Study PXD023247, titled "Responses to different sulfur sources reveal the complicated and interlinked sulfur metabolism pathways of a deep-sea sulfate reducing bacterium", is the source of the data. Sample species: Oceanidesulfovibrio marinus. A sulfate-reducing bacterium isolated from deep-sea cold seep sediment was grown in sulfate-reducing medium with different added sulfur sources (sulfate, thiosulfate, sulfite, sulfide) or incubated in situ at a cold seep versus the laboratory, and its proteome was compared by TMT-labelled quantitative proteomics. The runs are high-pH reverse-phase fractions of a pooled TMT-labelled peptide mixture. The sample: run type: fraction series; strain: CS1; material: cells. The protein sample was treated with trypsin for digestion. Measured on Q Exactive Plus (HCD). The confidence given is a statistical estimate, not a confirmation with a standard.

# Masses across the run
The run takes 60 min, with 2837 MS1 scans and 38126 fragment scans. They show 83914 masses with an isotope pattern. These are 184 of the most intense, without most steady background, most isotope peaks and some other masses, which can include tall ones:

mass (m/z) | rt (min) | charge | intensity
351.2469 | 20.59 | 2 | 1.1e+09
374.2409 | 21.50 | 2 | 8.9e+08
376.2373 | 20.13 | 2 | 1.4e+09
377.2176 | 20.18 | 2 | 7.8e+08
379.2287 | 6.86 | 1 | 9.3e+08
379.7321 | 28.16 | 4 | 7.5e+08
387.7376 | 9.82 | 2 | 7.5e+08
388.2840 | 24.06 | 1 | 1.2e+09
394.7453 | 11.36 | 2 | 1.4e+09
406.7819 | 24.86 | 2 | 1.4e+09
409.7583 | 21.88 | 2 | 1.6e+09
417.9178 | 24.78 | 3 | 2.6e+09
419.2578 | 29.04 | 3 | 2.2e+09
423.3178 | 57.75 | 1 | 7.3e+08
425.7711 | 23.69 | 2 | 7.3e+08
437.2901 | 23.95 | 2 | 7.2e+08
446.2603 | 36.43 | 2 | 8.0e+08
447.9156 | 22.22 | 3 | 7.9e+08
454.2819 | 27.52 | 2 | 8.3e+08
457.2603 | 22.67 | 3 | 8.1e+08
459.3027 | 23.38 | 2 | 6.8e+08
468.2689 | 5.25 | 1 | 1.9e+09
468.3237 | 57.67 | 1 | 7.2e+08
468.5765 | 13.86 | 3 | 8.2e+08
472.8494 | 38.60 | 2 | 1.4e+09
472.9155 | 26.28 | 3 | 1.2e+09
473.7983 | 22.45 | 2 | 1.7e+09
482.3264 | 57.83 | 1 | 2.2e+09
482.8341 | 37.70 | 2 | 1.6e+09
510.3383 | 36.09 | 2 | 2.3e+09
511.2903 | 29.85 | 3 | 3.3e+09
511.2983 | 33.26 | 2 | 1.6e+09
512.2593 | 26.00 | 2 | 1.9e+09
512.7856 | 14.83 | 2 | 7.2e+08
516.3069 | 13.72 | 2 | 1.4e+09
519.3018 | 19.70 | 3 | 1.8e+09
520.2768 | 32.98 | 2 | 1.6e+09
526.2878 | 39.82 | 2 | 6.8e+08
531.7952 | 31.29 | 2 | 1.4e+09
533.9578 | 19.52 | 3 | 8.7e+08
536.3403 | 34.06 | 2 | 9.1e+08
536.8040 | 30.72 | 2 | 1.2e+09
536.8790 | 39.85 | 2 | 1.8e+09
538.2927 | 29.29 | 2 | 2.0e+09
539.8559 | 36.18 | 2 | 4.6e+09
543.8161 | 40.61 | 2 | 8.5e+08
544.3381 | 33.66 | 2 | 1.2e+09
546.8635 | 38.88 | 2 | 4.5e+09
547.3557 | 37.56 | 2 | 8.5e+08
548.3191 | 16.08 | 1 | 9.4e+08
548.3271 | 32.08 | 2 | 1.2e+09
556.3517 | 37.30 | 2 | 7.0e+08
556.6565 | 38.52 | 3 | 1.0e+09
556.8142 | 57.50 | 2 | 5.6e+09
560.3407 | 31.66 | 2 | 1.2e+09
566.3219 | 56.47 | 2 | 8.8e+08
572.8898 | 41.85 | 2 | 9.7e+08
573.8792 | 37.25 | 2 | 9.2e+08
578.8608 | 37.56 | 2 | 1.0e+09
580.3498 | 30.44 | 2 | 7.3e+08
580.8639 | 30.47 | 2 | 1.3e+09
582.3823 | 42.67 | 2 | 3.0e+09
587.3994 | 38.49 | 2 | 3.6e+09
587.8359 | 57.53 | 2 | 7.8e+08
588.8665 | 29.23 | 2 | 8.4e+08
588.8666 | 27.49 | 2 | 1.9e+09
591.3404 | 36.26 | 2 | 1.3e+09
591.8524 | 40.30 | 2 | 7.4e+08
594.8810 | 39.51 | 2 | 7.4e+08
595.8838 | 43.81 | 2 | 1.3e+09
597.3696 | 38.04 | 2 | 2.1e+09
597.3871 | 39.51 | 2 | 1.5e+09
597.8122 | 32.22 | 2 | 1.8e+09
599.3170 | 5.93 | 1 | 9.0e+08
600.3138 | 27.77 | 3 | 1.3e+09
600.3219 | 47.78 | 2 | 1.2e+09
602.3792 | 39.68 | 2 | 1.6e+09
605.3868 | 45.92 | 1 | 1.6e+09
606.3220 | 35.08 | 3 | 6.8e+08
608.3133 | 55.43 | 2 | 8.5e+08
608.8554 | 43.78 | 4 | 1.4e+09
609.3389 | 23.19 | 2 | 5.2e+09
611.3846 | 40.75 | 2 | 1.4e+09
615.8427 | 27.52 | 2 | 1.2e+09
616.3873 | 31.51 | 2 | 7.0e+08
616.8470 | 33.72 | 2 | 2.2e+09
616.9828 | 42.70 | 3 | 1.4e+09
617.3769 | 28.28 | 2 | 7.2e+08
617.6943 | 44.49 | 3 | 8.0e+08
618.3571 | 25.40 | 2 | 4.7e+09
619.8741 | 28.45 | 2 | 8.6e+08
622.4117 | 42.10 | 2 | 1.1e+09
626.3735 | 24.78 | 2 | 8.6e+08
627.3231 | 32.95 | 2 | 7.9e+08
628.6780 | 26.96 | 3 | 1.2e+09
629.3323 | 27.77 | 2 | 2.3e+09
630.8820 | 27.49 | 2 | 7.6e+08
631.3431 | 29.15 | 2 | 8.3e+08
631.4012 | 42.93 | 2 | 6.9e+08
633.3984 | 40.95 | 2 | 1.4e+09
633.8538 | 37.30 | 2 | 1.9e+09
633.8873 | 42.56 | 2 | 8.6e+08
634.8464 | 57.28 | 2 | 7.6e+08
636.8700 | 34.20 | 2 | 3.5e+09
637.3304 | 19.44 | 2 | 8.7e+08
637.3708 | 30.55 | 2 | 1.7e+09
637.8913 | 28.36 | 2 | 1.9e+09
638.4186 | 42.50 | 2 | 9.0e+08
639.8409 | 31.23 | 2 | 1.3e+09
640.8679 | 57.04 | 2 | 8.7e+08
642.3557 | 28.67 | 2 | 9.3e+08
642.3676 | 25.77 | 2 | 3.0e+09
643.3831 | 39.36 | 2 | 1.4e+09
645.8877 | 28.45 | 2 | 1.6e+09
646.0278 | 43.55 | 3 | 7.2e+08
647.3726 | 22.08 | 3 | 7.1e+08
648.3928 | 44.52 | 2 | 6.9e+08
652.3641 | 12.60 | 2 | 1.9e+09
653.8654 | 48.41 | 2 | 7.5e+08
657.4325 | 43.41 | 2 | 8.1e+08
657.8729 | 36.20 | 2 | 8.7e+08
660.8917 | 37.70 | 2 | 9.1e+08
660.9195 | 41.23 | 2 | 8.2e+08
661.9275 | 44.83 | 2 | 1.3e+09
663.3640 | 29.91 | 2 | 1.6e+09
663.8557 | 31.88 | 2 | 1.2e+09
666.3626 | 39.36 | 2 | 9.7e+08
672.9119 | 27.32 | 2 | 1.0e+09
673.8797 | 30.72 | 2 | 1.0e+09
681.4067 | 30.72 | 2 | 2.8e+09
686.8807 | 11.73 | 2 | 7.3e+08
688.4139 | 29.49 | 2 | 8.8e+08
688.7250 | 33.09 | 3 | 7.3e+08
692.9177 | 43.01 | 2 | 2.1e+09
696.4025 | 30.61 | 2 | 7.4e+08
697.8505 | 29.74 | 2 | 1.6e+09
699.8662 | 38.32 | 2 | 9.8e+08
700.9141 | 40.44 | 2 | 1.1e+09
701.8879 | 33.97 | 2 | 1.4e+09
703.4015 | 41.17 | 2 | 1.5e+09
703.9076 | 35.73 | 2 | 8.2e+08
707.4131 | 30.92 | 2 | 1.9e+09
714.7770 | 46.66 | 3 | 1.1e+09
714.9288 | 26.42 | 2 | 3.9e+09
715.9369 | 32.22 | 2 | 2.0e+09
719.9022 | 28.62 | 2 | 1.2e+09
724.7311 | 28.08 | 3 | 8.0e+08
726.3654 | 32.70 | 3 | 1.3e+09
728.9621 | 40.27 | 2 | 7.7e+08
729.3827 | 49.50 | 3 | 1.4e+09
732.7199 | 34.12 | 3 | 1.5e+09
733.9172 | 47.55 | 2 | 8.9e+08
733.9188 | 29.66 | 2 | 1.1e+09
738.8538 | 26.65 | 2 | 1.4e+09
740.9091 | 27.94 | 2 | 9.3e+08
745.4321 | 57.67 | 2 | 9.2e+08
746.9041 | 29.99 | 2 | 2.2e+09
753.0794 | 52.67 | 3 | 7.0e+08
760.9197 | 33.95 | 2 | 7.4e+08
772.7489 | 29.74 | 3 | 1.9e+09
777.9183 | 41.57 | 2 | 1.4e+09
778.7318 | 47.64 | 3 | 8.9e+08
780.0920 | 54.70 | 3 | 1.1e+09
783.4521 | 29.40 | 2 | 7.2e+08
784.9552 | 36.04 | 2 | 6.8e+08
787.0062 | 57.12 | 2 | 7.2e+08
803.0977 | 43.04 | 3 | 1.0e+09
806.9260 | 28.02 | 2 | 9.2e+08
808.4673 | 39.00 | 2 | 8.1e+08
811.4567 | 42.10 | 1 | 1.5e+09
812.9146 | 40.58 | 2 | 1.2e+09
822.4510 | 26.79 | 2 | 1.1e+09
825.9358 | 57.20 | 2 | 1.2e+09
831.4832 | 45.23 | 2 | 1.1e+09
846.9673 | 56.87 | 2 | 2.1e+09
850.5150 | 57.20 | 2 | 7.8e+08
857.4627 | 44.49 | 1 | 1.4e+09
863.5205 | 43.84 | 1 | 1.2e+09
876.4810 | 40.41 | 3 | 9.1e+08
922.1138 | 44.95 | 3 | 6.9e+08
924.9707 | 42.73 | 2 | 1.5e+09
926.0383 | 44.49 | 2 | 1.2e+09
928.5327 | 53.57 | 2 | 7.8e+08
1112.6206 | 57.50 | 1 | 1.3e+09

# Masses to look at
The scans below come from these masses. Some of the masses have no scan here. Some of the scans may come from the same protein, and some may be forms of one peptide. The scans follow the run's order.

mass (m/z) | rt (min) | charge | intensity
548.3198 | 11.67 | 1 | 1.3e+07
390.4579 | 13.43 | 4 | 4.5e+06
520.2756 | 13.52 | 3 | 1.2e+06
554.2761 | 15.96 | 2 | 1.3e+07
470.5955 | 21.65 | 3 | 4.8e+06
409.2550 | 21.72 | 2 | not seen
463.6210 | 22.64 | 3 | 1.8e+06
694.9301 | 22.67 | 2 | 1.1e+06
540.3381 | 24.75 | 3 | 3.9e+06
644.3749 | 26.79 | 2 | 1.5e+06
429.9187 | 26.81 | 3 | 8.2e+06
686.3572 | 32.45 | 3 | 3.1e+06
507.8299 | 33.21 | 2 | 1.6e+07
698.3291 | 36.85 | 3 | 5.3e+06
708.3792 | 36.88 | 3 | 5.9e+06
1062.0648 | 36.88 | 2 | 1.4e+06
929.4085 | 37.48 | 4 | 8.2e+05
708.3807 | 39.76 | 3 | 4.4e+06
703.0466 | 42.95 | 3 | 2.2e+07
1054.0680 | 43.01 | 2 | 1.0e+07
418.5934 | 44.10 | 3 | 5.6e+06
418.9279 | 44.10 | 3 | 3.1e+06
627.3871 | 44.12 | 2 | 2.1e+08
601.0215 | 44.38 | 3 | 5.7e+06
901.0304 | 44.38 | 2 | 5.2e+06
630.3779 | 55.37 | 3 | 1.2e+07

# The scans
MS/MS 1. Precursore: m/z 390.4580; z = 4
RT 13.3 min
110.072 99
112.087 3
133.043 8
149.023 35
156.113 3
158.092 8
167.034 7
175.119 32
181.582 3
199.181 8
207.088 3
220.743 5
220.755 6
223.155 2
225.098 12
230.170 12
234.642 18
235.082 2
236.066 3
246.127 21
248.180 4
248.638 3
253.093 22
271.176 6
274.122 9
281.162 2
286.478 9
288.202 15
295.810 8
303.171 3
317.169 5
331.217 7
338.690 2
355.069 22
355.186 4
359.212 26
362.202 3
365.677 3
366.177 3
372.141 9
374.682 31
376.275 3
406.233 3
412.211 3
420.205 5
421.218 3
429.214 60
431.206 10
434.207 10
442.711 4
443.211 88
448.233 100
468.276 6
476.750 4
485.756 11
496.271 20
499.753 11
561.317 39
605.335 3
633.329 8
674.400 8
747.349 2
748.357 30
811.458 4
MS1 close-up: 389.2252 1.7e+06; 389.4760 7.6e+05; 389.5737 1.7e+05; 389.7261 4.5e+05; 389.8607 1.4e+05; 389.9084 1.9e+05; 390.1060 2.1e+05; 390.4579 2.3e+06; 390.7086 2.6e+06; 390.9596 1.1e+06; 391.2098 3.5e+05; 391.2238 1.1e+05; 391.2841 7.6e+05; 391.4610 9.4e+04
Ions assigned:
| m/z | ion |
|---|---|
| 175.119 | y1 |
| 288.202 | y2 |
| 448.233 | y3 |
| 561.317 | y4 |
| 281.162 | y4²⁺ |
| 674.400 | y5 |
| 811.458 | y6 |
| 406.233 | y6²⁺ |
| 355.186 | y8³⁺ |
| 359.212 | b1 |
| 496.271 | b2 |
| 248.638 | b2²⁺ |
| 633.329 | b3 |
| 317.169 | b3²⁺ |
| 748.357 | b4 |
| 374.682 | b4²⁺ |
| 443.211 | b5²⁺ |
| 295.810 | b5³⁺ |
| 499.753 | b6²⁺ |
| 158.092 | y1-NH3 |
| 271.176 | y2-NH3 |
| 431.206 | y3-NH3 |
| 365.677 | b4-H2O²⁺ |
| 434.207 | b5-H2O²⁺ |
| 331.217 | a1 |
| 468.276 | a2 |
| 605.335 | a3 |
| 225.098 | internal HD-CO |
| 246.127 | internal IC[+57.0215]-CO |
| 253.093 | internal HD |
| 274.122 | internal IC[+57.0215] |
| 366.177 | internal DHL |
| 110.072 | immonium H |
| 112.087 | immonium R-NH3 |
| 133.043 | immonium C(cam) |
| 230.170 | whole tag |
Peptide call: [+229.1629]-EHHDHLIC[+57.0215]IR
Chance of being right: 99%
Alternative assignments: none close

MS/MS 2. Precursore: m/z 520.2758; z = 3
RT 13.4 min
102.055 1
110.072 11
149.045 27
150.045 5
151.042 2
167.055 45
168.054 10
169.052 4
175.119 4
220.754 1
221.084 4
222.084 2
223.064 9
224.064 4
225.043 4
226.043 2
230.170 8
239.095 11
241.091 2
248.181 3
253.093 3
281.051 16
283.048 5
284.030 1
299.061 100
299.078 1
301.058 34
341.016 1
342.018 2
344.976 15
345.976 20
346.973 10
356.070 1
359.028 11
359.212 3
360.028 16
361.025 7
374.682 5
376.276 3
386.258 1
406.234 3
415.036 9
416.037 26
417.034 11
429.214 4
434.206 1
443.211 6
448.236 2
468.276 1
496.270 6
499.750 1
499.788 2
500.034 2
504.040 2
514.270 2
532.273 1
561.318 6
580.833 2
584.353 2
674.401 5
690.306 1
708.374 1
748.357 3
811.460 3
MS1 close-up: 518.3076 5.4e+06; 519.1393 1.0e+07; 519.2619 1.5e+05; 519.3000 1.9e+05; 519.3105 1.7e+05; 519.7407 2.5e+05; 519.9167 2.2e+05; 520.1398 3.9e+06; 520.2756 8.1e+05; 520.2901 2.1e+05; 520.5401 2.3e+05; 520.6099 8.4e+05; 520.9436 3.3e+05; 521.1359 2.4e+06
Same neutral mass as scan 1, at another charge and at about the same time. Recurring here: that scan's b5²⁺, b6²⁺, y1, y3, y4, y5, y6 and y6²⁺.
Ions assigned:
| m/z | ion |
|---|---|
| 175.119 | y1 |
| 448.236 | y3 |
| 561.318 | y4 |
| 674.401 | y5 |
| 811.460 | y6 |
| 406.234 | y6²⁺ |
| 532.273 | y8²⁺ |
| 359.212 | b1 |
| 496.270 | b2 |
| 748.357 | b4 |
| 374.682 | b4²⁺ |
| 443.211 | b5²⁺ |
| 499.750 | b6²⁺ |
| 434.206 | b5-H2O²⁺ |
| 468.276 | a2 |
| 514.270 | parent-H2O³⁺ |
| 102.055 | immonium E |
| 110.072 | immonium H |
| 230.170 | whole tag |
Peptide call: [+229.1629]-EHHDHLIC[+57.0215]IR
Chance of being right: 90%
Alternative assignments: none close

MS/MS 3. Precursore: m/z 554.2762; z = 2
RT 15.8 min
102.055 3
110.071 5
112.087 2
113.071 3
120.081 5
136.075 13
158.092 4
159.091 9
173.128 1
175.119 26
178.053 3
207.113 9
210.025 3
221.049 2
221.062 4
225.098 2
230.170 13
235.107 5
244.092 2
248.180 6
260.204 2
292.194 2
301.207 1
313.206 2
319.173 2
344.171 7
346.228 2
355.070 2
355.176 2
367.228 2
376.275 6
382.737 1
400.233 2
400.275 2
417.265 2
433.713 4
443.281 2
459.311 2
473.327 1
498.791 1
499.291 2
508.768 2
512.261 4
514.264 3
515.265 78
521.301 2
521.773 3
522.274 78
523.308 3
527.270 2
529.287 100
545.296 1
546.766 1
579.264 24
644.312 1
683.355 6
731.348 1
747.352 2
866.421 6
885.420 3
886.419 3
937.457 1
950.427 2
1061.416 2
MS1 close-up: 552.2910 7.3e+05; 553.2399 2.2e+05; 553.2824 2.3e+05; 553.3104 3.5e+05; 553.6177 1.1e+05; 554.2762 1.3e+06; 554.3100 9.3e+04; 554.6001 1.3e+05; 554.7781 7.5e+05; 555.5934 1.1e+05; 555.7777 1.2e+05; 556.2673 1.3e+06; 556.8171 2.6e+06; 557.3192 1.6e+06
Ions assigned:
| m/z | ion |
|---|---|
| 175.119 | y1 |
| 529.287 | y4 |
| 644.312 | y5 |
| 731.348 | y6 |
| 579.264 | b3 |
| 747.352 | b5 |
| 158.092 | y1-NH3 |
| 344.171 | y2-NH3 |
| 512.261 | y4-NH3 |
| 515.265 | b3-CH4SO |
| 683.355 | b5-CH4SO |
| 522.274 | parent-CH4SO²⁺ |
| 355.176 | internal PAW |
| 112.087 | immonium R-NH3 |
| 159.091 | immonium W |
| 230.170 | whole tag |
Peptide call: [+229.1629]-M[+15.9949]SDPAWR
Chance of being right: 99%
Alternative assignments: none close

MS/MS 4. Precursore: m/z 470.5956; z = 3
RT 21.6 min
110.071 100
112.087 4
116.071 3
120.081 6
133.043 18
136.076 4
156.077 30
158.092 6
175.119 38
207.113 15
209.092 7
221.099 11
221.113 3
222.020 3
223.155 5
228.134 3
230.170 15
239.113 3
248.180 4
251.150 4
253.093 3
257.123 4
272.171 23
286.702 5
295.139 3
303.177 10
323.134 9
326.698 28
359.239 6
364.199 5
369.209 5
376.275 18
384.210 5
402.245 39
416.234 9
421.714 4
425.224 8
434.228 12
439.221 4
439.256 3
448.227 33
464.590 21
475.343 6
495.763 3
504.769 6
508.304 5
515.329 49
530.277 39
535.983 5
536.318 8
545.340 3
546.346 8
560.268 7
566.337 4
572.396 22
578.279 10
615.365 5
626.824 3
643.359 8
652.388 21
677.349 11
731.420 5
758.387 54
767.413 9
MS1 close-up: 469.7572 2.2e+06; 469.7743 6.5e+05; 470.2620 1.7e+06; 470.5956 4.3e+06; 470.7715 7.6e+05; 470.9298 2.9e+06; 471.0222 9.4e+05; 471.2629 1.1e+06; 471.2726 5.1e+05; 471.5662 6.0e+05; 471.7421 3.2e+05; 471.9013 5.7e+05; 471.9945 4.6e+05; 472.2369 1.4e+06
Ions assigned:
| m/z | ion |
|---|---|
| 175.119 | y1 |
| 303.177 | y2 |
| 402.245 | y3 |
| 515.329 | y4 |
| 652.388 | y5 |
| 326.698 | y5²⁺ |
| 767.413 | y6 |
| 384.210 | y6²⁺ |
| 416.234 | b2 |
| 530.277 | b3 |
| 643.359 | b4 |
| 758.387 | b5 |
| 448.227 | b6²⁺ |
| 504.769 | b7²⁺ |
| 158.092 | y1-NH3 |
| 439.221 | b6-H2O²⁺ |
| 495.763 | b7-H2O²⁺ |
| 615.365 | a4 |
| 464.590 | parent-H2O³⁺ |
| 223.155 | internal HL-CO |
| 228.134 | internal NL |
| 251.150 | internal HL |
| 253.093 | internal DH |
| 110.071 | immonium H |
| 112.087 | immonium R-NH3 |
| 230.170 | whole tag |
Peptide call: [+229.1629]-GENLDHLVQR
Chance of being right: 99%
Alternative assignments: none close

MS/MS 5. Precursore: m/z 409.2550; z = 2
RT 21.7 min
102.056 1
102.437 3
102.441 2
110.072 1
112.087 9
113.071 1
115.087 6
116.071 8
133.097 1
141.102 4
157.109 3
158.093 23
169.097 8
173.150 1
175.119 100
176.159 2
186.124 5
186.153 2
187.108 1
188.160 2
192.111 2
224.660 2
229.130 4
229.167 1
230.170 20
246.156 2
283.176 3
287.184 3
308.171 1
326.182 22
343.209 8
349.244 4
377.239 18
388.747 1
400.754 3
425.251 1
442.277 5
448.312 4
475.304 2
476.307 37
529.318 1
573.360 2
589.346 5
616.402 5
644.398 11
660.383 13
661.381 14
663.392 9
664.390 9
Ions assigned: nothing assigned
Peptide call: not identified

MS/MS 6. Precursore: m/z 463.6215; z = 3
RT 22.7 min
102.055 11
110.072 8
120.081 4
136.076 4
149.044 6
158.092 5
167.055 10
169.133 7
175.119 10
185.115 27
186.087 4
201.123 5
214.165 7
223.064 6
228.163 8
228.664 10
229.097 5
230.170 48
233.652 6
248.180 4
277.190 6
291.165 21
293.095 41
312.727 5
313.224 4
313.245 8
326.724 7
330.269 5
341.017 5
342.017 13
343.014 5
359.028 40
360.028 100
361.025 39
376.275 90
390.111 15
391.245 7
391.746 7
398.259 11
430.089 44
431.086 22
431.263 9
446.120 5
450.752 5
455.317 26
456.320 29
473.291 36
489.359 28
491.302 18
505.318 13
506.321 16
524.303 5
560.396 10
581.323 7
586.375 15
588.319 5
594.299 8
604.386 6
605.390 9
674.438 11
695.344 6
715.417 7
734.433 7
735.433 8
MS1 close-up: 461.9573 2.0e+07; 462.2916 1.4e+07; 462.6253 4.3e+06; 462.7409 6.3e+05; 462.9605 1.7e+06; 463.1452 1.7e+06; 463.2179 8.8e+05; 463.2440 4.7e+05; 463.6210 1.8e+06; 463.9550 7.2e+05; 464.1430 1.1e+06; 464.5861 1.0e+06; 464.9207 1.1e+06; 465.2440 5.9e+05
Ions assigned:
| m/z | ion |
|---|---|
| 376.275 | y1 |
| 489.359 | y2 |
| 560.396 | y3 |
| 674.438 | y4 |
| 473.291 | b2 |
| 586.375 | b3 |
| 715.417 | b4 |
| 450.752 | b6²⁺ |
| 102.055 | immonium E |
| 230.170 | whole tag |
Peptide call: DK[+229.1629]IENAIK[+229.1629]
Chance of being right: 99%
Alternative assignments: none close

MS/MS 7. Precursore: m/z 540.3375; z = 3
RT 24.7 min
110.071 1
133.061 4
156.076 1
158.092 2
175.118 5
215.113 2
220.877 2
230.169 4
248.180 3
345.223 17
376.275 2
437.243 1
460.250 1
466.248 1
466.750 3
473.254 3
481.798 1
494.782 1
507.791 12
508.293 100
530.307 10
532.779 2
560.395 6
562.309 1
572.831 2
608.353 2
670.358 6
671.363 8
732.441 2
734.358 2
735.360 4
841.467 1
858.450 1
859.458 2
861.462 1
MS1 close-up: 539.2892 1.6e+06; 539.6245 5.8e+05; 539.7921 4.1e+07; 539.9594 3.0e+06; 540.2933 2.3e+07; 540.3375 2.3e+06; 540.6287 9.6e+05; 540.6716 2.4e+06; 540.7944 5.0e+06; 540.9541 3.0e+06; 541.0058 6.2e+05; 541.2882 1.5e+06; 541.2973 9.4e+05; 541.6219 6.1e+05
Ions assigned: nothing assigned
Peptide call: no reliable match

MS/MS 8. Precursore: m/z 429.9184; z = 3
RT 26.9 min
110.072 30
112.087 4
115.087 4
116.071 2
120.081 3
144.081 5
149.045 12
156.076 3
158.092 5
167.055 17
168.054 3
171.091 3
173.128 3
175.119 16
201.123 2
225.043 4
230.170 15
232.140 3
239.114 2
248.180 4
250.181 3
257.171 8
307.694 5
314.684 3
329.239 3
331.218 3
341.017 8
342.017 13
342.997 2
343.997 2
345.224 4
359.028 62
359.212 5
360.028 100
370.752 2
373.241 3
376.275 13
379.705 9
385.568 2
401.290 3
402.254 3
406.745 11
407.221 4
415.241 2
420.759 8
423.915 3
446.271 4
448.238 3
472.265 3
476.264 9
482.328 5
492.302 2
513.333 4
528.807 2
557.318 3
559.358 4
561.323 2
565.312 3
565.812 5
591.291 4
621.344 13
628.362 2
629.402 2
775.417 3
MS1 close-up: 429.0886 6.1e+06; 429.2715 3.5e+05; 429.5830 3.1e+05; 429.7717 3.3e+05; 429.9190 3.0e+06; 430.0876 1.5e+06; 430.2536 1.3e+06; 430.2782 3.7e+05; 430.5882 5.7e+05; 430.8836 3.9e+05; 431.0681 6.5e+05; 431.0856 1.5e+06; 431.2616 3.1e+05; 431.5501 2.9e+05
Ions assigned:
| m/z | ion |
|---|---|
| 175.119 | y1 |
| 232.140 | y2 |
| 345.224 | y3 |
| 476.264 | y4 |
| 591.291 | y5 |
| 250.181 | b2²⁺ |
| 406.745 | b5²⁺ |
| 472.265 | b6²⁺ |
| 528.807 | b7²⁺ |
| 557.318 | b8²⁺ |
| 158.092 | y1-NH3 |
| 482.328 | b2-NH3 |
| 423.915 | parent-H2O³⁺ |
| 112.087 | immonium R-NH3 |
| 230.170 | whole tag |
Peptide call: [+229.1629]-IRPTDMLGR
Chance of being right: 85%
Alternative assignments: something else (15%)

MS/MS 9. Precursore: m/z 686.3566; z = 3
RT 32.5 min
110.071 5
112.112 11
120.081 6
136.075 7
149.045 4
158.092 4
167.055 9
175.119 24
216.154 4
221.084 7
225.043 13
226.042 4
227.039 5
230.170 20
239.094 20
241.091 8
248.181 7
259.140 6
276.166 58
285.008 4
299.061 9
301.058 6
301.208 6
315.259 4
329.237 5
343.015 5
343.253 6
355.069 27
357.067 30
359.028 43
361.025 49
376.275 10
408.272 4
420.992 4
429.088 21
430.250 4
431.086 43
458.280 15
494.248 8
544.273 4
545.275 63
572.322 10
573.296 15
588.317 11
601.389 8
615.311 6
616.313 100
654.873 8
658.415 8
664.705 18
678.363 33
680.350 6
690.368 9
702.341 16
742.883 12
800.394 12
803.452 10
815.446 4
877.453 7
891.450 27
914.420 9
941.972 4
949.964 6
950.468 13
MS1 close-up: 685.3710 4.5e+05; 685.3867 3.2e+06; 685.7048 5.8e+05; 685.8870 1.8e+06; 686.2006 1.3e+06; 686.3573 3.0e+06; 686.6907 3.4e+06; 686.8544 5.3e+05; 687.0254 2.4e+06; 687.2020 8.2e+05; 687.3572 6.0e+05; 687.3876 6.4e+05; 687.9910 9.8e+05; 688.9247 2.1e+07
Ions assigned:
| m/z | ion |
|---|---|
| 175.119 | y1 |
| 276.166 | y2 |
| 573.296 | y5 |
| 702.341 | y6 |
| 914.420 | y8 |
| 800.394 | y14²⁺ |
| 343.253 | b1 |
| 458.280 | b2 |
| 690.368 | b4 |
| 803.452 | b5 |
| 572.322 | b8²⁺ |
| 678.363 | b10²⁺ |
| 742.883 | b11²⁺ |
| 891.450 | b14²⁺ |
| 941.972 | b15²⁺ |
| 158.092 | y1-NH3 |
| 259.140 | y2-NH3 |
| 315.259 | a1 |
| 680.350 | parent-H2O³⁺ |
| 230.170 | whole tag |
Peptide call: [+229.1629]-LDTMLPSRPDEPAETR
Chance of being right: 99%
Alternative assignments: none close

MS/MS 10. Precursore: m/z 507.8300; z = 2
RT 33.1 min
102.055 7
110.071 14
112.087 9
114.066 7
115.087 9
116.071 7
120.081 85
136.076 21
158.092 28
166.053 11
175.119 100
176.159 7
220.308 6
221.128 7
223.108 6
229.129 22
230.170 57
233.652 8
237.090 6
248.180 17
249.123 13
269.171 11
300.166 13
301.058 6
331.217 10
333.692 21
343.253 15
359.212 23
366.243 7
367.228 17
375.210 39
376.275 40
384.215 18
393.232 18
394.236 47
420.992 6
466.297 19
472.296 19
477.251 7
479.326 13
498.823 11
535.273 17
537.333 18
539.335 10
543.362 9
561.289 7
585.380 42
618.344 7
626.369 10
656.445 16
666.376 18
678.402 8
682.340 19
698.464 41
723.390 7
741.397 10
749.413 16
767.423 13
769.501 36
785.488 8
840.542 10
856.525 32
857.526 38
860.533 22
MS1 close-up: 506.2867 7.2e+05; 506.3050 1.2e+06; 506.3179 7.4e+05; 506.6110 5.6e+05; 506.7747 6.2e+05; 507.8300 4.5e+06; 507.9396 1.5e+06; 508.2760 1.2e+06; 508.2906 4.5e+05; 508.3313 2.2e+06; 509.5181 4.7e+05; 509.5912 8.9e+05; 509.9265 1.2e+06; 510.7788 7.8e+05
Ions assigned:
| m/z | ion |
|---|---|
| 175.119 | y1 |
| 543.362 | y5 |
| 656.445 | y6 |
| 359.212 | b1 |
| 472.296 | b2 |
| 585.380 | b3 |
| 698.464 | b4 |
| 769.501 | b5 |
| 840.542 | b6 |
| 158.092 | y1-NH3 |
| 229.129 | y2-NH3 |
| 300.166 | y3-NH3 |
| 331.217 | a1 |
| 498.823 | parent-H2O²⁺ |
| 102.055 | immonium E |
| 112.087 | immonium R-NH3 |
| 230.170 | whole tag |
Peptide call: [+229.1629]-EIIIAAR
Chance of being right: 70%
Alternative assignments: [+229.1629]-EILLAAR (30%)

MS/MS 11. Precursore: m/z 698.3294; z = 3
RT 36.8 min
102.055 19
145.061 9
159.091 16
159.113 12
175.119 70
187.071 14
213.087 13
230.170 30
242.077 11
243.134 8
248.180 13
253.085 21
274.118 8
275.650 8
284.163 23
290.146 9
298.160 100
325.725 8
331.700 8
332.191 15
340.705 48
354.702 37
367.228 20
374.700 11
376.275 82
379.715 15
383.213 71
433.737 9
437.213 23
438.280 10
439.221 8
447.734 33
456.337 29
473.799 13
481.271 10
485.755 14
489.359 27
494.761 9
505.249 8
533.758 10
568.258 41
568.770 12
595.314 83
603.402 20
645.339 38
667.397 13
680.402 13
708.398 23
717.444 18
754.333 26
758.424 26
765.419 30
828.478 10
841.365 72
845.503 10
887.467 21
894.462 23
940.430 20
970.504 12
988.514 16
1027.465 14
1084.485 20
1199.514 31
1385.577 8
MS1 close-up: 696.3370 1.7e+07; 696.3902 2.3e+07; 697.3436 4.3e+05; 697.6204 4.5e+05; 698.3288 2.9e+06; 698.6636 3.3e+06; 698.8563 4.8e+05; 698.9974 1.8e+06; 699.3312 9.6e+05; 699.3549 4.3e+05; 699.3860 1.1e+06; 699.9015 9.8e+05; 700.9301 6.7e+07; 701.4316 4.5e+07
Ions assigned:
| m/z | ion |
|---|---|
| 175.119 | y1 |
| 290.146 | y2 |
| 437.213 | y3 |
| 568.258 | y4 |
| 754.333 | y5 |
| 841.365 | y6 |
| 940.430 | y7 |
| 1027.465 | y8 |
| 1084.485 | y9 |
| 1199.514 | y10 |
| 1385.577 | y12 |
| 367.228 | b1 |
| 481.271 | b3 |
| 595.314 | b4 |
| 298.160 | b4²⁺ |
| 708.398 | b5 |
| 354.702 | b5²⁺ |
| 765.419 | b6 |
| 383.213 | b6²⁺ |
| 894.462 | b7 |
| 447.734 | b7²⁺ |
| 505.249 | b8²⁺ |
| 533.758 | b9²⁺ |
| 374.700 | b6-NH3²⁺ |
| 439.221 | b7-NH3²⁺ |
| 680.402 | a5 |
| 145.061 | internal GS |
| 187.071 | internal GE |
| 274.118 | internal SW |
| 102.055 | immonium E |
| 159.091 | immonium W |
| 230.170 | whole tag |
Peptide call: [+229.1629]-HGGNLGEN[+0.9840]GSVSWMFDR
Chance of being right: 99%
Alternative assignments: none close

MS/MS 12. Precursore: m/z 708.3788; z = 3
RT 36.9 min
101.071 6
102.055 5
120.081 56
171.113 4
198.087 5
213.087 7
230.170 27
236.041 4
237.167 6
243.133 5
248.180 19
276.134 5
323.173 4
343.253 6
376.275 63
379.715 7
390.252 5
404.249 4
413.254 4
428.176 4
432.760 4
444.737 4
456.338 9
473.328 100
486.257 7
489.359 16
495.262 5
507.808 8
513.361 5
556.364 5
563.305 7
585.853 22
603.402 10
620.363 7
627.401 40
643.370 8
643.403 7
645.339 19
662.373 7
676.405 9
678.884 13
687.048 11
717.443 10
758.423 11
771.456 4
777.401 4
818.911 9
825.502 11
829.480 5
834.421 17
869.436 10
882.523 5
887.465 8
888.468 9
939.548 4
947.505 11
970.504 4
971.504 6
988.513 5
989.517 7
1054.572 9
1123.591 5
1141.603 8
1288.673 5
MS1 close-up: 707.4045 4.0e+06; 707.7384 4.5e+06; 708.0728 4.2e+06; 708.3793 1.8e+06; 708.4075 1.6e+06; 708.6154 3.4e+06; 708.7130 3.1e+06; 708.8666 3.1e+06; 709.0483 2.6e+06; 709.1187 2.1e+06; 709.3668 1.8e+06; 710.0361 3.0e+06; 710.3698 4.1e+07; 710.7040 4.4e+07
Ions assigned:
| m/z | ion |
|---|---|
| 376.275 | y1 |
| 473.328 | y2 |
| 237.167 | y2²⁺ |
| 620.363 | y3 |
| 343.253 | b1 |
| 456.338 | b2 |
| 513.361 | b3 |
| 627.401 | b4 |
| 825.502 | b6 |
| 882.523 | b7 |
| 939.548 | b8 |
| 1054.572 | b9 |
| 1141.603 | b10 |
| 1288.673 | b11 |
| 556.364 | y3-CH4SO |
| 771.456 | y5-CH4SO |
| 1123.591 | b10-H2O |
| 687.048 | parent-CH4SO³⁺ |
| 171.113 | internal LG |
| 276.134 | internal FQ |
| 428.176 | internal PTGGD |
| 101.071 | immonium Q |
| 120.081 | immonium F |
| 230.170 | whole tag |
Peptide call: [+229.1629]-LLGNPTGGDSFQSM[+15.9949]PK[+229.1629]
Chance of being right: 99%
Alternative assignments: none close

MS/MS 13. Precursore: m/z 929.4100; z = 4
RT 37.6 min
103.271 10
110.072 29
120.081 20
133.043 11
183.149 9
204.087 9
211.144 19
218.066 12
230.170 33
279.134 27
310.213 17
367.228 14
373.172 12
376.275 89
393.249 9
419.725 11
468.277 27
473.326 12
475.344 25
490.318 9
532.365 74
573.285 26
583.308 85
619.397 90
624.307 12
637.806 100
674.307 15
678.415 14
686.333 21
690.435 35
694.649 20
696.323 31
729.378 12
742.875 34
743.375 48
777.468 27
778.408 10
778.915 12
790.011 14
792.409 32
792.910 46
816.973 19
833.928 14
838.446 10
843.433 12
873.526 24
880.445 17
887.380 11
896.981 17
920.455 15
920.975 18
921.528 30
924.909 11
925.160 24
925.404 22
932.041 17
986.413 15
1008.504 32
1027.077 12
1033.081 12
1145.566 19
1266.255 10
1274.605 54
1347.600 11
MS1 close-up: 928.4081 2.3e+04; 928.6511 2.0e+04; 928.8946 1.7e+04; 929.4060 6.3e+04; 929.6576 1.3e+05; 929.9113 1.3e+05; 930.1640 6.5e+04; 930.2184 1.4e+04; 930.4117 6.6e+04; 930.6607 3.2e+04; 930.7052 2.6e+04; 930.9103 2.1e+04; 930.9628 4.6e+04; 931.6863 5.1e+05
Ions assigned: nothing assigned
Peptide call: unknown

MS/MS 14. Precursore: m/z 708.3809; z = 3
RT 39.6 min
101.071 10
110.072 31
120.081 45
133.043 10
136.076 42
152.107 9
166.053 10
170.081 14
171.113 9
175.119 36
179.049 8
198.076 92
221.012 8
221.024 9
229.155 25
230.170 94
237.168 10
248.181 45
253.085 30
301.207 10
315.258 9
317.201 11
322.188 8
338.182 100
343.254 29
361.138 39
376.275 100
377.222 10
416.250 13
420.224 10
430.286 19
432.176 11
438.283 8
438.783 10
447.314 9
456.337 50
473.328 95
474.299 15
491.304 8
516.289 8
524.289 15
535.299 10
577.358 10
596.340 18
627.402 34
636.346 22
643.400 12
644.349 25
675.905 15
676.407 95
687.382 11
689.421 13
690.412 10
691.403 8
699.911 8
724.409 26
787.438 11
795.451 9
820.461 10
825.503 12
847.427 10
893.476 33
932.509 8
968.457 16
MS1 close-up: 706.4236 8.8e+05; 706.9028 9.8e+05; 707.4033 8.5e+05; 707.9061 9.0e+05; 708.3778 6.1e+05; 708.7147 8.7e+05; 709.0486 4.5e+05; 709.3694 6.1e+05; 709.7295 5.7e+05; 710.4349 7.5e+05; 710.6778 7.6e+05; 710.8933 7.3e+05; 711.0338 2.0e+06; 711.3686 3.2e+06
Same precursor as scan 12, but 3 min later. Shared peaks include scan 12's b1, b2, b4, b6, y1, y2 and y2²⁺.
Ions assigned:
| m/z | ion |
|---|---|
| 376.275 | y1 |
| 473.328 | y2 |
| 237.168 | y2²⁺ |
| 343.254 | b1 |
| 456.337 | b2 |
| 627.402 | b4 |
| 825.503 | b6 |
| 643.400 | y4-CH4SO |
| 315.258 | a1 |
| 101.071 | immonium Q |
| 120.081 | immonium F |
| 230.170 | whole tag |
Peptide call: [+229.1629]-LLGNPTGGDSFQSM[+15.9949]PK[+229.1629]
Chance of being right: 90%
Alternative assignments: none close

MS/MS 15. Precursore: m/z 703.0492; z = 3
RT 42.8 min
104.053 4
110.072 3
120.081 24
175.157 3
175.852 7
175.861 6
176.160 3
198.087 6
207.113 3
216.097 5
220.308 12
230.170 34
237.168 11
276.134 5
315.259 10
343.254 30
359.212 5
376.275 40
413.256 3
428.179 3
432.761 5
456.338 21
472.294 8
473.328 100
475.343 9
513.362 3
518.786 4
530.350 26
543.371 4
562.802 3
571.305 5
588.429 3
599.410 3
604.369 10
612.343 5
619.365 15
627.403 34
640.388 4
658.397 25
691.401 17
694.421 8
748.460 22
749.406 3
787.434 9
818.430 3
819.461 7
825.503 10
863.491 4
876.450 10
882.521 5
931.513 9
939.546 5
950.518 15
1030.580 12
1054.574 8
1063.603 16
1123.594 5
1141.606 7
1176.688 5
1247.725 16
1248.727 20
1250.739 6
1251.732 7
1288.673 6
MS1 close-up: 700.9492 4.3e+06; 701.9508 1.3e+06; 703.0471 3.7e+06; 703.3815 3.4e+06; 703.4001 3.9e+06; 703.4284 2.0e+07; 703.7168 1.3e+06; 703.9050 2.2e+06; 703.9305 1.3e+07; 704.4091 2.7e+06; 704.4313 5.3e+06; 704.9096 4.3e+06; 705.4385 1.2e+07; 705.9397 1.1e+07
Relative to scan 12, this peptide measures about 15.99 Da lighter. The peaks in common include scan 12's b7, b8, b9, b10, b11, y1, y2 and y2²⁺. Moved by the same mass: that scan's y3 to 604.369.
Ions assigned:
| m/z | ion |
|---|---|
| 376.275 | y1 |
| 473.328 | y2 |
| 237.168 | y2²⁺ |
| 604.369 | y3 |
| 691.401 | y4 |
| 819.461 | y5 |
| 343.254 | b1 |
| 456.338 | b2 |
| 513.362 | b3 |
| 627.403 | b4 |
| 825.503 | b6 |
| 882.521 | b7 |
| 939.546 | b8 |
| 1054.574 | b9 |
| 1141.606 | b10 |
| 1288.673 | b11 |
| 1123.594 | b10-H2O |
| 315.259 | a1 |
| 599.410 | a4 |
| 198.087 | internal QS-H2O |
| 216.097 | internal QS |
| 276.134 | internal FQ |
| 428.179 | internal PTGGD |
| 104.053 | immonium M |
| 120.081 | immonium F |
| 230.170 | whole tag |
Peptide call: [+229.1629]-LLGNPTGGDSFQSMPK[+229.1629]
Chance of being right: 99%
Alternative assignments: none close
Another precursor seems to contribute: [+229.1629]-LLSDC[+57.0215]LVK[+229.1629] (2+), giving y2 475.343, b3 543.371, y3 588.429, b4 658.397, y4 748.460, b5 818.430, y5 863.491, b6 931.513, y6 950.518, b7 1030.580, y7 1063.603

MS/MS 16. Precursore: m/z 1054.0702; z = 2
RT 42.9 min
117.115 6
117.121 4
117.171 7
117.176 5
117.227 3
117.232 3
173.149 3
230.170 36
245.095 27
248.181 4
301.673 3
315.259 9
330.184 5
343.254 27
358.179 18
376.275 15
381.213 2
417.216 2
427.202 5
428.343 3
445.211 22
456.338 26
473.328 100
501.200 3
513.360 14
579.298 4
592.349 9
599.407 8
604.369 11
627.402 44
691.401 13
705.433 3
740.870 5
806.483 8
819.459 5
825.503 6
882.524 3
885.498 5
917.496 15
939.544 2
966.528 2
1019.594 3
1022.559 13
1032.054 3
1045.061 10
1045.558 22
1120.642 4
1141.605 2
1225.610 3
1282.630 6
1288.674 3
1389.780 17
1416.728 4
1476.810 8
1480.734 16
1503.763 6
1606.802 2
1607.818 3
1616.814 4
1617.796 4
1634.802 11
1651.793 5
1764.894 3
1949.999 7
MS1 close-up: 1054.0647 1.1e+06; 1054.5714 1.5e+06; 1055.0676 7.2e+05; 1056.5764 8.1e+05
Same neutral mass as scan 15, in a different charge state and at about the same time. The peaks in common include that scan's b8, b10, b11, y1, y2, y3, y4 and y5.
Ions assigned:
| m/z | ion |
|---|---|
| 376.275 | y1 |
| 473.328 | y2 |
| 604.369 | y3 |
| 691.401 | y4 |
| 819.459 | y5 |
| 966.528 | y6 |
| 1225.610 | y9 |
| 1282.630 | y10 |
| 1480.734 | y12 |
| 740.870 | y12²⁺ |
| 1651.793 | y14 |
| 343.254 | b1 |
| 456.338 | b2 |
| 513.360 | b3 |
| 627.402 | b4 |
| 825.503 | b6 |
| 882.524 | b7 |
| 939.544 | b8 |
| 1141.605 | b10 |
| 1288.674 | b11 |
| 1416.728 | b12 |
| 1503.763 | b13 |
| 1634.802 | b14 |
| 315.259 | a1 |
| 428.343 | a2 |
| 599.407 | a4 |
| 1606.802 | a14 |
| 1045.061 | parent-H2O²⁺ |
| 1045.558 | parent-NH3²⁺ |
| 230.170 | whole tag |
| 1607.818 | a14+i |
Peptide call: [+229.1629]-LLGNPTGGDSFQSMPK[+229.1629]
Chance of being right: 99%
Alternative assignments: none close

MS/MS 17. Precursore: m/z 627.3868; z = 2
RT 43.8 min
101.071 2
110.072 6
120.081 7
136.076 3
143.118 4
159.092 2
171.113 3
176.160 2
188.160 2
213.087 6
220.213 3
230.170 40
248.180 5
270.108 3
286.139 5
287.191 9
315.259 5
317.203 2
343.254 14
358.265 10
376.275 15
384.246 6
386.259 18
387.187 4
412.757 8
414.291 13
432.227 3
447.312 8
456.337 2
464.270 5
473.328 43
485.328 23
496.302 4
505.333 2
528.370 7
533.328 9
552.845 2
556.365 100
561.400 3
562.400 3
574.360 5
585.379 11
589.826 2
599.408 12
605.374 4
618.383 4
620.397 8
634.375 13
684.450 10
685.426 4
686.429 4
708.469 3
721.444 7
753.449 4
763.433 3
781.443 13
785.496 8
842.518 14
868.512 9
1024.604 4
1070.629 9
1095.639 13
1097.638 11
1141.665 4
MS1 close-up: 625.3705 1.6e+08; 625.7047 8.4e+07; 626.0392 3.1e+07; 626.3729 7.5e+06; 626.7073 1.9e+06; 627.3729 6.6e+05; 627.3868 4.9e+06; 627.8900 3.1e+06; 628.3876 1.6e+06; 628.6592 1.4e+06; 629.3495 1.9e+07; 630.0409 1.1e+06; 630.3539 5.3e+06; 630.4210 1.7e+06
Ions assigned:
| m/z | ion |
|---|---|
| 376.275 | y1 |
| 473.328 | y2 |
| 620.397 | y3 |
| 721.444 | y4 |
| 868.512 | y5 |
| 287.191 | b1 |
| 386.259 | b2 |
| 533.328 | b3 |
| 634.375 | b4 |
| 781.443 | b5 |
| 763.433 | b5-H2O |
| 358.265 | a2 |
| 505.333 | a3 |
| 753.449 | a5 |
| 618.383 | parent-H2O²⁺ |
| 120.081 | immonium F |
| 230.170 | whole tag |
Peptide call: [+229.1629]-GVFTFPK[+229.1629]
Chance of being right: 99%
Alternative assignments: none close

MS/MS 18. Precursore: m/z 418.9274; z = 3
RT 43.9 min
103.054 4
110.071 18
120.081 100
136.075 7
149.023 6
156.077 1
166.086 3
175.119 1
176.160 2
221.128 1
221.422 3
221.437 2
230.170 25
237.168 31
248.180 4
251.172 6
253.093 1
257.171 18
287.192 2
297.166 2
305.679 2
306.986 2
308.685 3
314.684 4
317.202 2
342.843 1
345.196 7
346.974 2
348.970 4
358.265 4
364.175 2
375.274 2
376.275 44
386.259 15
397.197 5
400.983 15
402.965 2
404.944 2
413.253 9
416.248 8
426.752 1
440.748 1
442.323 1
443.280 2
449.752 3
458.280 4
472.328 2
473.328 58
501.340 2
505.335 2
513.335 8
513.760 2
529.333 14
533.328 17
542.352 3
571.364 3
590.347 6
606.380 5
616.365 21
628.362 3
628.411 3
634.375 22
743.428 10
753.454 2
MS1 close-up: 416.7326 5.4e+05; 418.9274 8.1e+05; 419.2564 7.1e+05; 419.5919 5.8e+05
Ions assigned:
| m/z | ion |
|---|---|
| 376.275 | y1 |
| 473.328 | y2 |
| 237.168 | y2²⁺ |
| 287.192 | b1 |
| 386.259 | b2 |
| 533.328 | b3 |
| 634.375 | b4 |
| 616.365 | b4-H2O |
| 358.265 | a2 |
| 505.335 | a3 |
| 606.380 | a4 |
| 120.081 | immonium F |
| 230.170 | whole tag |
Peptide call: [+229.1629]-GVFTFPK[+229.1629] picked at isotope +1
Chance of being right: 98%
Alternative assignments: none close

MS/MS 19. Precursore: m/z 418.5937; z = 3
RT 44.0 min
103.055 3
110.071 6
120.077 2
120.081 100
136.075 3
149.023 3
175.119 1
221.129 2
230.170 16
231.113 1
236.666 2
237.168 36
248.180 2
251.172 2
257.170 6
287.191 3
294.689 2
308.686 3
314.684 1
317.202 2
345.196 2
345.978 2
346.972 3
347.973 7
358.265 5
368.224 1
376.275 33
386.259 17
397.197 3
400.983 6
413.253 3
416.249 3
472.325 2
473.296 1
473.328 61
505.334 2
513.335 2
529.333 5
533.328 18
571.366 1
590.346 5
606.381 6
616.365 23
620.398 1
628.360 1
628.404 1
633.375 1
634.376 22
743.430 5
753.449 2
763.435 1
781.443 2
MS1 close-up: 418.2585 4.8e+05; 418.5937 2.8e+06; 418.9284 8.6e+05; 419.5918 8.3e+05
The same neutral mass as scan 17, in a different charge state and at about the same time. The peaks in common include that scan's b1, b2, b3, b4, b5, y1, y2 and y3.
Ions assigned:
| m/z | ion |
|---|---|
| 376.275 | y1 |
| 473.328 | y2 |
| 237.168 | y2²⁺ |
| 620.398 | y3 |
| 287.191 | b1 |
| 386.259 | b2 |
| 533.328 | b3 |
| 634.376 | b4 |
| 781.443 | b5 |
| 616.365 | b4-H2O |
| 763.435 | b5-H2O |
| 358.265 | a2 |
| 505.334 | a3 |
| 606.381 | a4 |
| 753.449 | a5 |
| 120.081 | immonium F |
| 230.170 | whole tag |
Peptide call: [+229.1629]-GVFTFPK[+229.1629]
Chance of being right: 99%
Alternative assignments: none close

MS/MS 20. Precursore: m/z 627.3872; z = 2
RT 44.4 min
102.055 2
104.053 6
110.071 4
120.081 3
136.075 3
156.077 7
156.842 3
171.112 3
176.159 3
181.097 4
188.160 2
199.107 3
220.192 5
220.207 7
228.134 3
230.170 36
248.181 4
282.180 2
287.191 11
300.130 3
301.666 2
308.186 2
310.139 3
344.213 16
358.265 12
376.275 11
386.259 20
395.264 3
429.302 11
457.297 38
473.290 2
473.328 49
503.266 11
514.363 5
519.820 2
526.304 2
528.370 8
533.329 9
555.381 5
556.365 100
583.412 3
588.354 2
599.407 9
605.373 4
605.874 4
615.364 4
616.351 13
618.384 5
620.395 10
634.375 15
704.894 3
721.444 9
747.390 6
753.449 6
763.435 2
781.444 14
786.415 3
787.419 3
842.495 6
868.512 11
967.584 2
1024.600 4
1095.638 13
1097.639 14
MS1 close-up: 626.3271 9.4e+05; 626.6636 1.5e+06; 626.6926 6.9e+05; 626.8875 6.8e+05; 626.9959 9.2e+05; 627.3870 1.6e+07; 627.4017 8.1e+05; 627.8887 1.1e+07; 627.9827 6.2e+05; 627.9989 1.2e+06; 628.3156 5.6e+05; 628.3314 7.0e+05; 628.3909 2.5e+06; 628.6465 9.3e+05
Same neutral mass as scan 19, at another charge and at about the same time. Recurring here: that scan's b1, b2, b3, b4, b5, y1, y2 and y3.
Ions assigned:
| m/z | ion |
|---|---|
| 376.275 | y1 |
| 473.328 | y2 |
| 620.395 | y3 |
| 721.444 | y4 |
| 868.512 | y5 |
| 967.584 | y6 |
| 287.191 | b1 |
| 386.259 | b2 |
| 533.329 | b3 |
| 634.375 | b4 |
| 781.444 | b5 |
| 763.435 | b5-H2O |
| 358.265 | a2 |
| 753.449 | a5 |
| 618.384 | parent-H2O²⁺ |
| 120.081 | immonium F |
| 230.170 | whole tag |
Peptide call: [+229.1629]-GVFTFPK[+229.1629]
Chance of being right: 99%
Alternative assignments: none close

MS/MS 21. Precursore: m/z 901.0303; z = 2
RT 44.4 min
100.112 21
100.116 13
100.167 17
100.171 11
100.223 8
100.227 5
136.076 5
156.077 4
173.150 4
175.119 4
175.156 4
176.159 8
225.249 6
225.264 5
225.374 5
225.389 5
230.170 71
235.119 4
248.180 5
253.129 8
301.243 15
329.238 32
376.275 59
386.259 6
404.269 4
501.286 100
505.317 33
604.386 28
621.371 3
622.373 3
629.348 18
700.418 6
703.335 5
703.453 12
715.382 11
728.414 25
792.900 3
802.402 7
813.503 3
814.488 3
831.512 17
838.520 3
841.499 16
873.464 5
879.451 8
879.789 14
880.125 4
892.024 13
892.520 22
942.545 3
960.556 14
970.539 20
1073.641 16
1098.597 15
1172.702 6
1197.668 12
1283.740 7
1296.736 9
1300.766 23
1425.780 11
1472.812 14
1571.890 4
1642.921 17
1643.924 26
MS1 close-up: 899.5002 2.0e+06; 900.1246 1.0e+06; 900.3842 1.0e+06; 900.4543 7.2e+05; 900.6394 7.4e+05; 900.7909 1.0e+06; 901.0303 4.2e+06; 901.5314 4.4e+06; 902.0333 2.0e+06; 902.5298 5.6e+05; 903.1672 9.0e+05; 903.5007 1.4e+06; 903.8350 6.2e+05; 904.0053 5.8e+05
Ions assigned:
| m/z | ion |
|---|---|
| 376.275 | y1 |
| 505.317 | y2 |
| 604.386 | y3 |
| 703.453 | y4 |
| 831.512 | y5 |
| 960.556 | y6 |
| 1073.641 | y7 |
| 1172.702 | y8 |
| 1300.766 | y9 |
| 1472.812 | y11 |
| 329.238 | b1 |
| 386.259 | b2 |
| 501.286 | b3 |
| 629.348 | b4 |
| 728.414 | b5 |
| 841.499 | b6 |
| 970.539 | b7 |
| 1098.597 | b8 |
| 1197.668 | b9 |
| 1296.736 | b10 |
| 1425.780 | b11 |
| 813.503 | y5-H2O |
| 814.488 | y5-NH3 |
| 942.545 | y6-H2O |
| 1283.740 | y9-NH3 |
| 301.243 | a1 |
| 700.418 | a5 |
| 892.024 | parent-H2O²⁺ |
| 892.520 | parent-NH3²⁺ |
| 230.170 | whole tag |
Peptide call: [+229.1629]-VGDQVLEQVVEK[+229.1629]
Chance of being right: 99%
Alternative assignments: none close

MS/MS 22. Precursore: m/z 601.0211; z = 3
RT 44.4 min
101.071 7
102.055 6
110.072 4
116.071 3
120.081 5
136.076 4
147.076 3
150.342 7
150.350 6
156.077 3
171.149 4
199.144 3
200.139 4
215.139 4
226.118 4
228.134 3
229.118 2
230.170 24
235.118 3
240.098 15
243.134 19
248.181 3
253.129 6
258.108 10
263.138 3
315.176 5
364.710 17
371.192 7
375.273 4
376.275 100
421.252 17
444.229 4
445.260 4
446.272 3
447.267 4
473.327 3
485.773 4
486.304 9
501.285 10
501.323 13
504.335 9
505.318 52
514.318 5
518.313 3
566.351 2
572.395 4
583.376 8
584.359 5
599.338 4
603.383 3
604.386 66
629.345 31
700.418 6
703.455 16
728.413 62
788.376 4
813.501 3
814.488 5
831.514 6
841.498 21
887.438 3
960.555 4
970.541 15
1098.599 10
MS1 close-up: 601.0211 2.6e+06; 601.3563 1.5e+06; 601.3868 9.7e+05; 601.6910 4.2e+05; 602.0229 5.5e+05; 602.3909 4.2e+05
The same neutral mass as scan 21, in a different charge state and at about the same time. Shared peaks include that scan's b7, b8, y1, y2, y3, y4, y5 and y6.
Ions assigned:
| m/z | ion |
|---|---|
| 376.275 | y1 |
| 505.318 | y2 |
| 604.386 | y3 |
| 703.455 | y4 |
| 831.514 | y5 |
| 960.555 | y6 |
| 501.285 | b3 |
| 629.345 | b4 |
| 728.413 | b5 |
| 841.498 | b6 |
| 970.541 | b7 |
| 1098.599 | b8 |
| 813.501 | y5-H2O |
| 814.488 | y5-NH3 |
| 700.418 | a5 |
| 171.149 | internal VV-CO |
| 199.144 | internal VV |
| 200.139 | internal QV-CO |
| 215.139 | internal LE-CO |
| 228.134 | internal QV |
| 229.118 | internal VE |
| 240.098 | internal EQ-H2O |
| 243.134 | internal LE |
| 258.108 | internal EQ |
| 371.192 | internal LEQ |
| 101.071 | immonium Q |
| 102.055 | immonium E |
| 230.170 | whole tag |
Peptide call: [+229.1629]-VGDQVLEQVVEK[+229.1629]
Chance of being right: 99%
Alternative assignments: none close

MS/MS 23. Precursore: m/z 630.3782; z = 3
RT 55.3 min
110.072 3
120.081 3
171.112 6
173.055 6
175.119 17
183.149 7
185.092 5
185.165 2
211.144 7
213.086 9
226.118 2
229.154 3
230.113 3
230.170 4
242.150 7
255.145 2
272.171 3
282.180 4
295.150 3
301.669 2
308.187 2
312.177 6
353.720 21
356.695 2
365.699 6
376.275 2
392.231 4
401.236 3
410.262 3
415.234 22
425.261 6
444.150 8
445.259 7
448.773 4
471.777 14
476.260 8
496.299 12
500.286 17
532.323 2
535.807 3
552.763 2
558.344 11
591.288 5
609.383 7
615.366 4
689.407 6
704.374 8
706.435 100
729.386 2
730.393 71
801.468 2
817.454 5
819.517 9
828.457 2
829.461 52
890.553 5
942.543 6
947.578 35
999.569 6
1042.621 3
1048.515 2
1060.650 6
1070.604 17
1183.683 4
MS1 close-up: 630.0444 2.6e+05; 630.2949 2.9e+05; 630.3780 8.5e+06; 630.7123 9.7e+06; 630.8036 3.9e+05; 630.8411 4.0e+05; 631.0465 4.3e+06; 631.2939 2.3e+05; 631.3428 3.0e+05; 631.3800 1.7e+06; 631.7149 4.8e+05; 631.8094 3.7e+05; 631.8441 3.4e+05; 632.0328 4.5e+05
Ions assigned:
| m/z | ion |
|---|---|
| 175.119 | y1 |
| 312.177 | y2 |
| 425.261 | y3 |
| 496.299 | y4 |
| 609.383 | y5 |
| 706.435 | y6 |
| 353.720 | y6²⁺ |
| 819.517 | y7 |
| 410.262 | y7²⁺ |
| 890.553 | y8 |
| 947.578 | y9 |
| 445.259 | b3 |
| 558.344 | b4 |
| 615.366 | b5 |
| 730.393 | b6 |
| 829.461 | b7 |
| 942.543 | b8 |
| 999.569 | b9 |
| 1070.604 | b10 |
| 1183.683 | b11 |
| 295.150 | y2-NH3 |
| 689.407 | y6-NH3 |
| 801.468 | a7 |
| 171.112 | internal GL |
| 173.055 | internal GD |
| 183.149 | internal LP-CO |
| 211.144 | internal LP |
| 242.150 | internal LGA |
| 282.180 | internal ALP |
| 532.323 | internal PLALH |
| 110.072 | immonium H |
| 230.170 | whole tag |
Peptide call: [+229.1629]-TGGLGDVLGALPLALHR
Chance of being right: 99%
Alternative assignments: none close

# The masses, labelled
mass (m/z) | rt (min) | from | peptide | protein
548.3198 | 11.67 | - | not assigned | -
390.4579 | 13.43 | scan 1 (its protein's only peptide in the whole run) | [+229.1629]-EHHDHLIC[+57.0215]IR | Ferric uptake regulation protein (A0A6P1ZFY4) (rests on one peptide)
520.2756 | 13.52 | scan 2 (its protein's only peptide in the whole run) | [+229.1629]-EHHDHLIC[+57.0215]IR | Ferric uptake regulation protein (A0A6P1ZFY4) (rests on one peptide)
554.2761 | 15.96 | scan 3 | [+229.1629]-M[+15.9949]SDPAWR | glgA
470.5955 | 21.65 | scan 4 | [+229.1629]-GENLDHLVQR | diguanylate cyclase (A0A6P1ZFQ7)
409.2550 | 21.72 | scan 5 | not assigned | -
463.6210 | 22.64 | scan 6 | DK[+229.1629]IENAIK[+229.1629] | Probable transcriptional regulatory protein DQK91_09010 (A0A6P1ZJ55)
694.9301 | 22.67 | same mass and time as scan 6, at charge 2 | DK[+229.1629]IENAIK[+229.1629] | Probable transcriptional regulatory protein DQK91_09010 (A0A6P1ZJ55)
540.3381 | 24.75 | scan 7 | not assigned | -
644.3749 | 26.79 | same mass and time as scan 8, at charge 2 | [+229.1629]-IRPTDMLGR | diguanylate cyclase (A0A6P1ZFQ7)
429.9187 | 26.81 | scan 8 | [+229.1629]-IRPTDMLGR | diguanylate cyclase (A0A6P1ZFQ7)
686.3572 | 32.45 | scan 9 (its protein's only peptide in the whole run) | [+229.1629]-LDTMLPSRPDEPAETR | AAA family ATPase (A0ABX6NDT9) (rests on one peptide)
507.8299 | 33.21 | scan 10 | [+229.1629]-EIIIAAR (I or L uncertain) | Probable transcriptional regulatory protein DQK91_09010 (A0A6P1ZJ55)
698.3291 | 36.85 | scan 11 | [+229.1629]-HGGNLGEN[+0.9840]GSVSWMFDR | Probable transcriptional regulatory protein DQK91_09010 (A0A6P1ZJ55)
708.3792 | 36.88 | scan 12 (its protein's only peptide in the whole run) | [+229.1629]-LLGNPTGGDSFQSM[+15.9949]PK[+229.1629] | Trypsin-like peptidase domain-containing protein (A0A6P1ZCA3) (rests on one peptide)
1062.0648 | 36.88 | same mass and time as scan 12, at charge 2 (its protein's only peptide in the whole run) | [+229.1629]-LLGNPTGGDSFQSM[+15.9949]PK[+229.1629] | Trypsin-like peptidase domain-containing protein (A0A6P1ZCA3) (rests on one peptide)
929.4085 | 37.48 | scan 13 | not assigned | -
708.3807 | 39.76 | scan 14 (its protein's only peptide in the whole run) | [+229.1629]-LLGNPTGGDSFQSM[+15.9949]PK[+229.1629] | Trypsin-like peptidase domain-containing protein (A0A6P1ZCA3) (rests on one peptide)
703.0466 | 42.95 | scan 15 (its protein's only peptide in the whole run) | [+229.1629]-LLGNPTGGDSFQSMPK[+229.1629] | Trypsin-like peptidase domain-containing protein (A0A6P1ZCA3) (rests on one peptide)
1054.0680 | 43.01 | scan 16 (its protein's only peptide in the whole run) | [+229.1629]-LLGNPTGGDSFQSMPK[+229.1629] | Trypsin-like peptidase domain-containing protein (A0A6P1ZCA3) (rests on one peptide)
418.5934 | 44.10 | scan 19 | [+229.1629]-GVFTFPK[+229.1629] | Probable transcriptional regulatory protein DQK91_09010 (A0A6P1ZJ55)
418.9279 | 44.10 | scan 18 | [+229.1629]-GVFTFPK[+229.1629] picked at isotope +1 | Probable transcriptional regulatory protein DQK91_09010 (A0A6P1ZJ55)
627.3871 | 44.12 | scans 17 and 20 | [+229.1629]-GVFTFPK[+229.1629] | Probable transcriptional regulatory protein DQK91_09010 (A0A6P1ZJ55)
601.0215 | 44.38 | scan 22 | [+229.1629]-VGDQVLEQVVEK[+229.1629] | diguanylate cyclase (A0A6P1ZFQ7)
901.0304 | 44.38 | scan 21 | [+229.1629]-VGDQVLEQVVEK[+229.1629] | diguanylate cyclase (A0A6P1ZFQ7)
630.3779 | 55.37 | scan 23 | [+229.1629]-TGGLGDVLGALPLALHR | glgA

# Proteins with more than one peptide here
- Scans 3 and 23: 2 peptides of Glycogen synthase (glgA, A0ABX6NBJ3). These scans cover residues 20-36 and 157-163 of its 486 residues.
- Scans 4, 8, 21 and 22: 3 peptides of diguanylate cyclase (DQK91_10450, A0A6P1ZFQ7). These scans cover residues 380-391, 396-404 and 463-472 of its 496 residues.
- Scans 6, 10, 11, 17, 18, 19 and 20: 4 peptides of Probable transcriptional regulatory protein DQK91_09010 (DQK91_09010, A0A6P1ZJ55). These scans cover residues 31-37, 64-71, 120-136 and 138-144 of its 249 residues.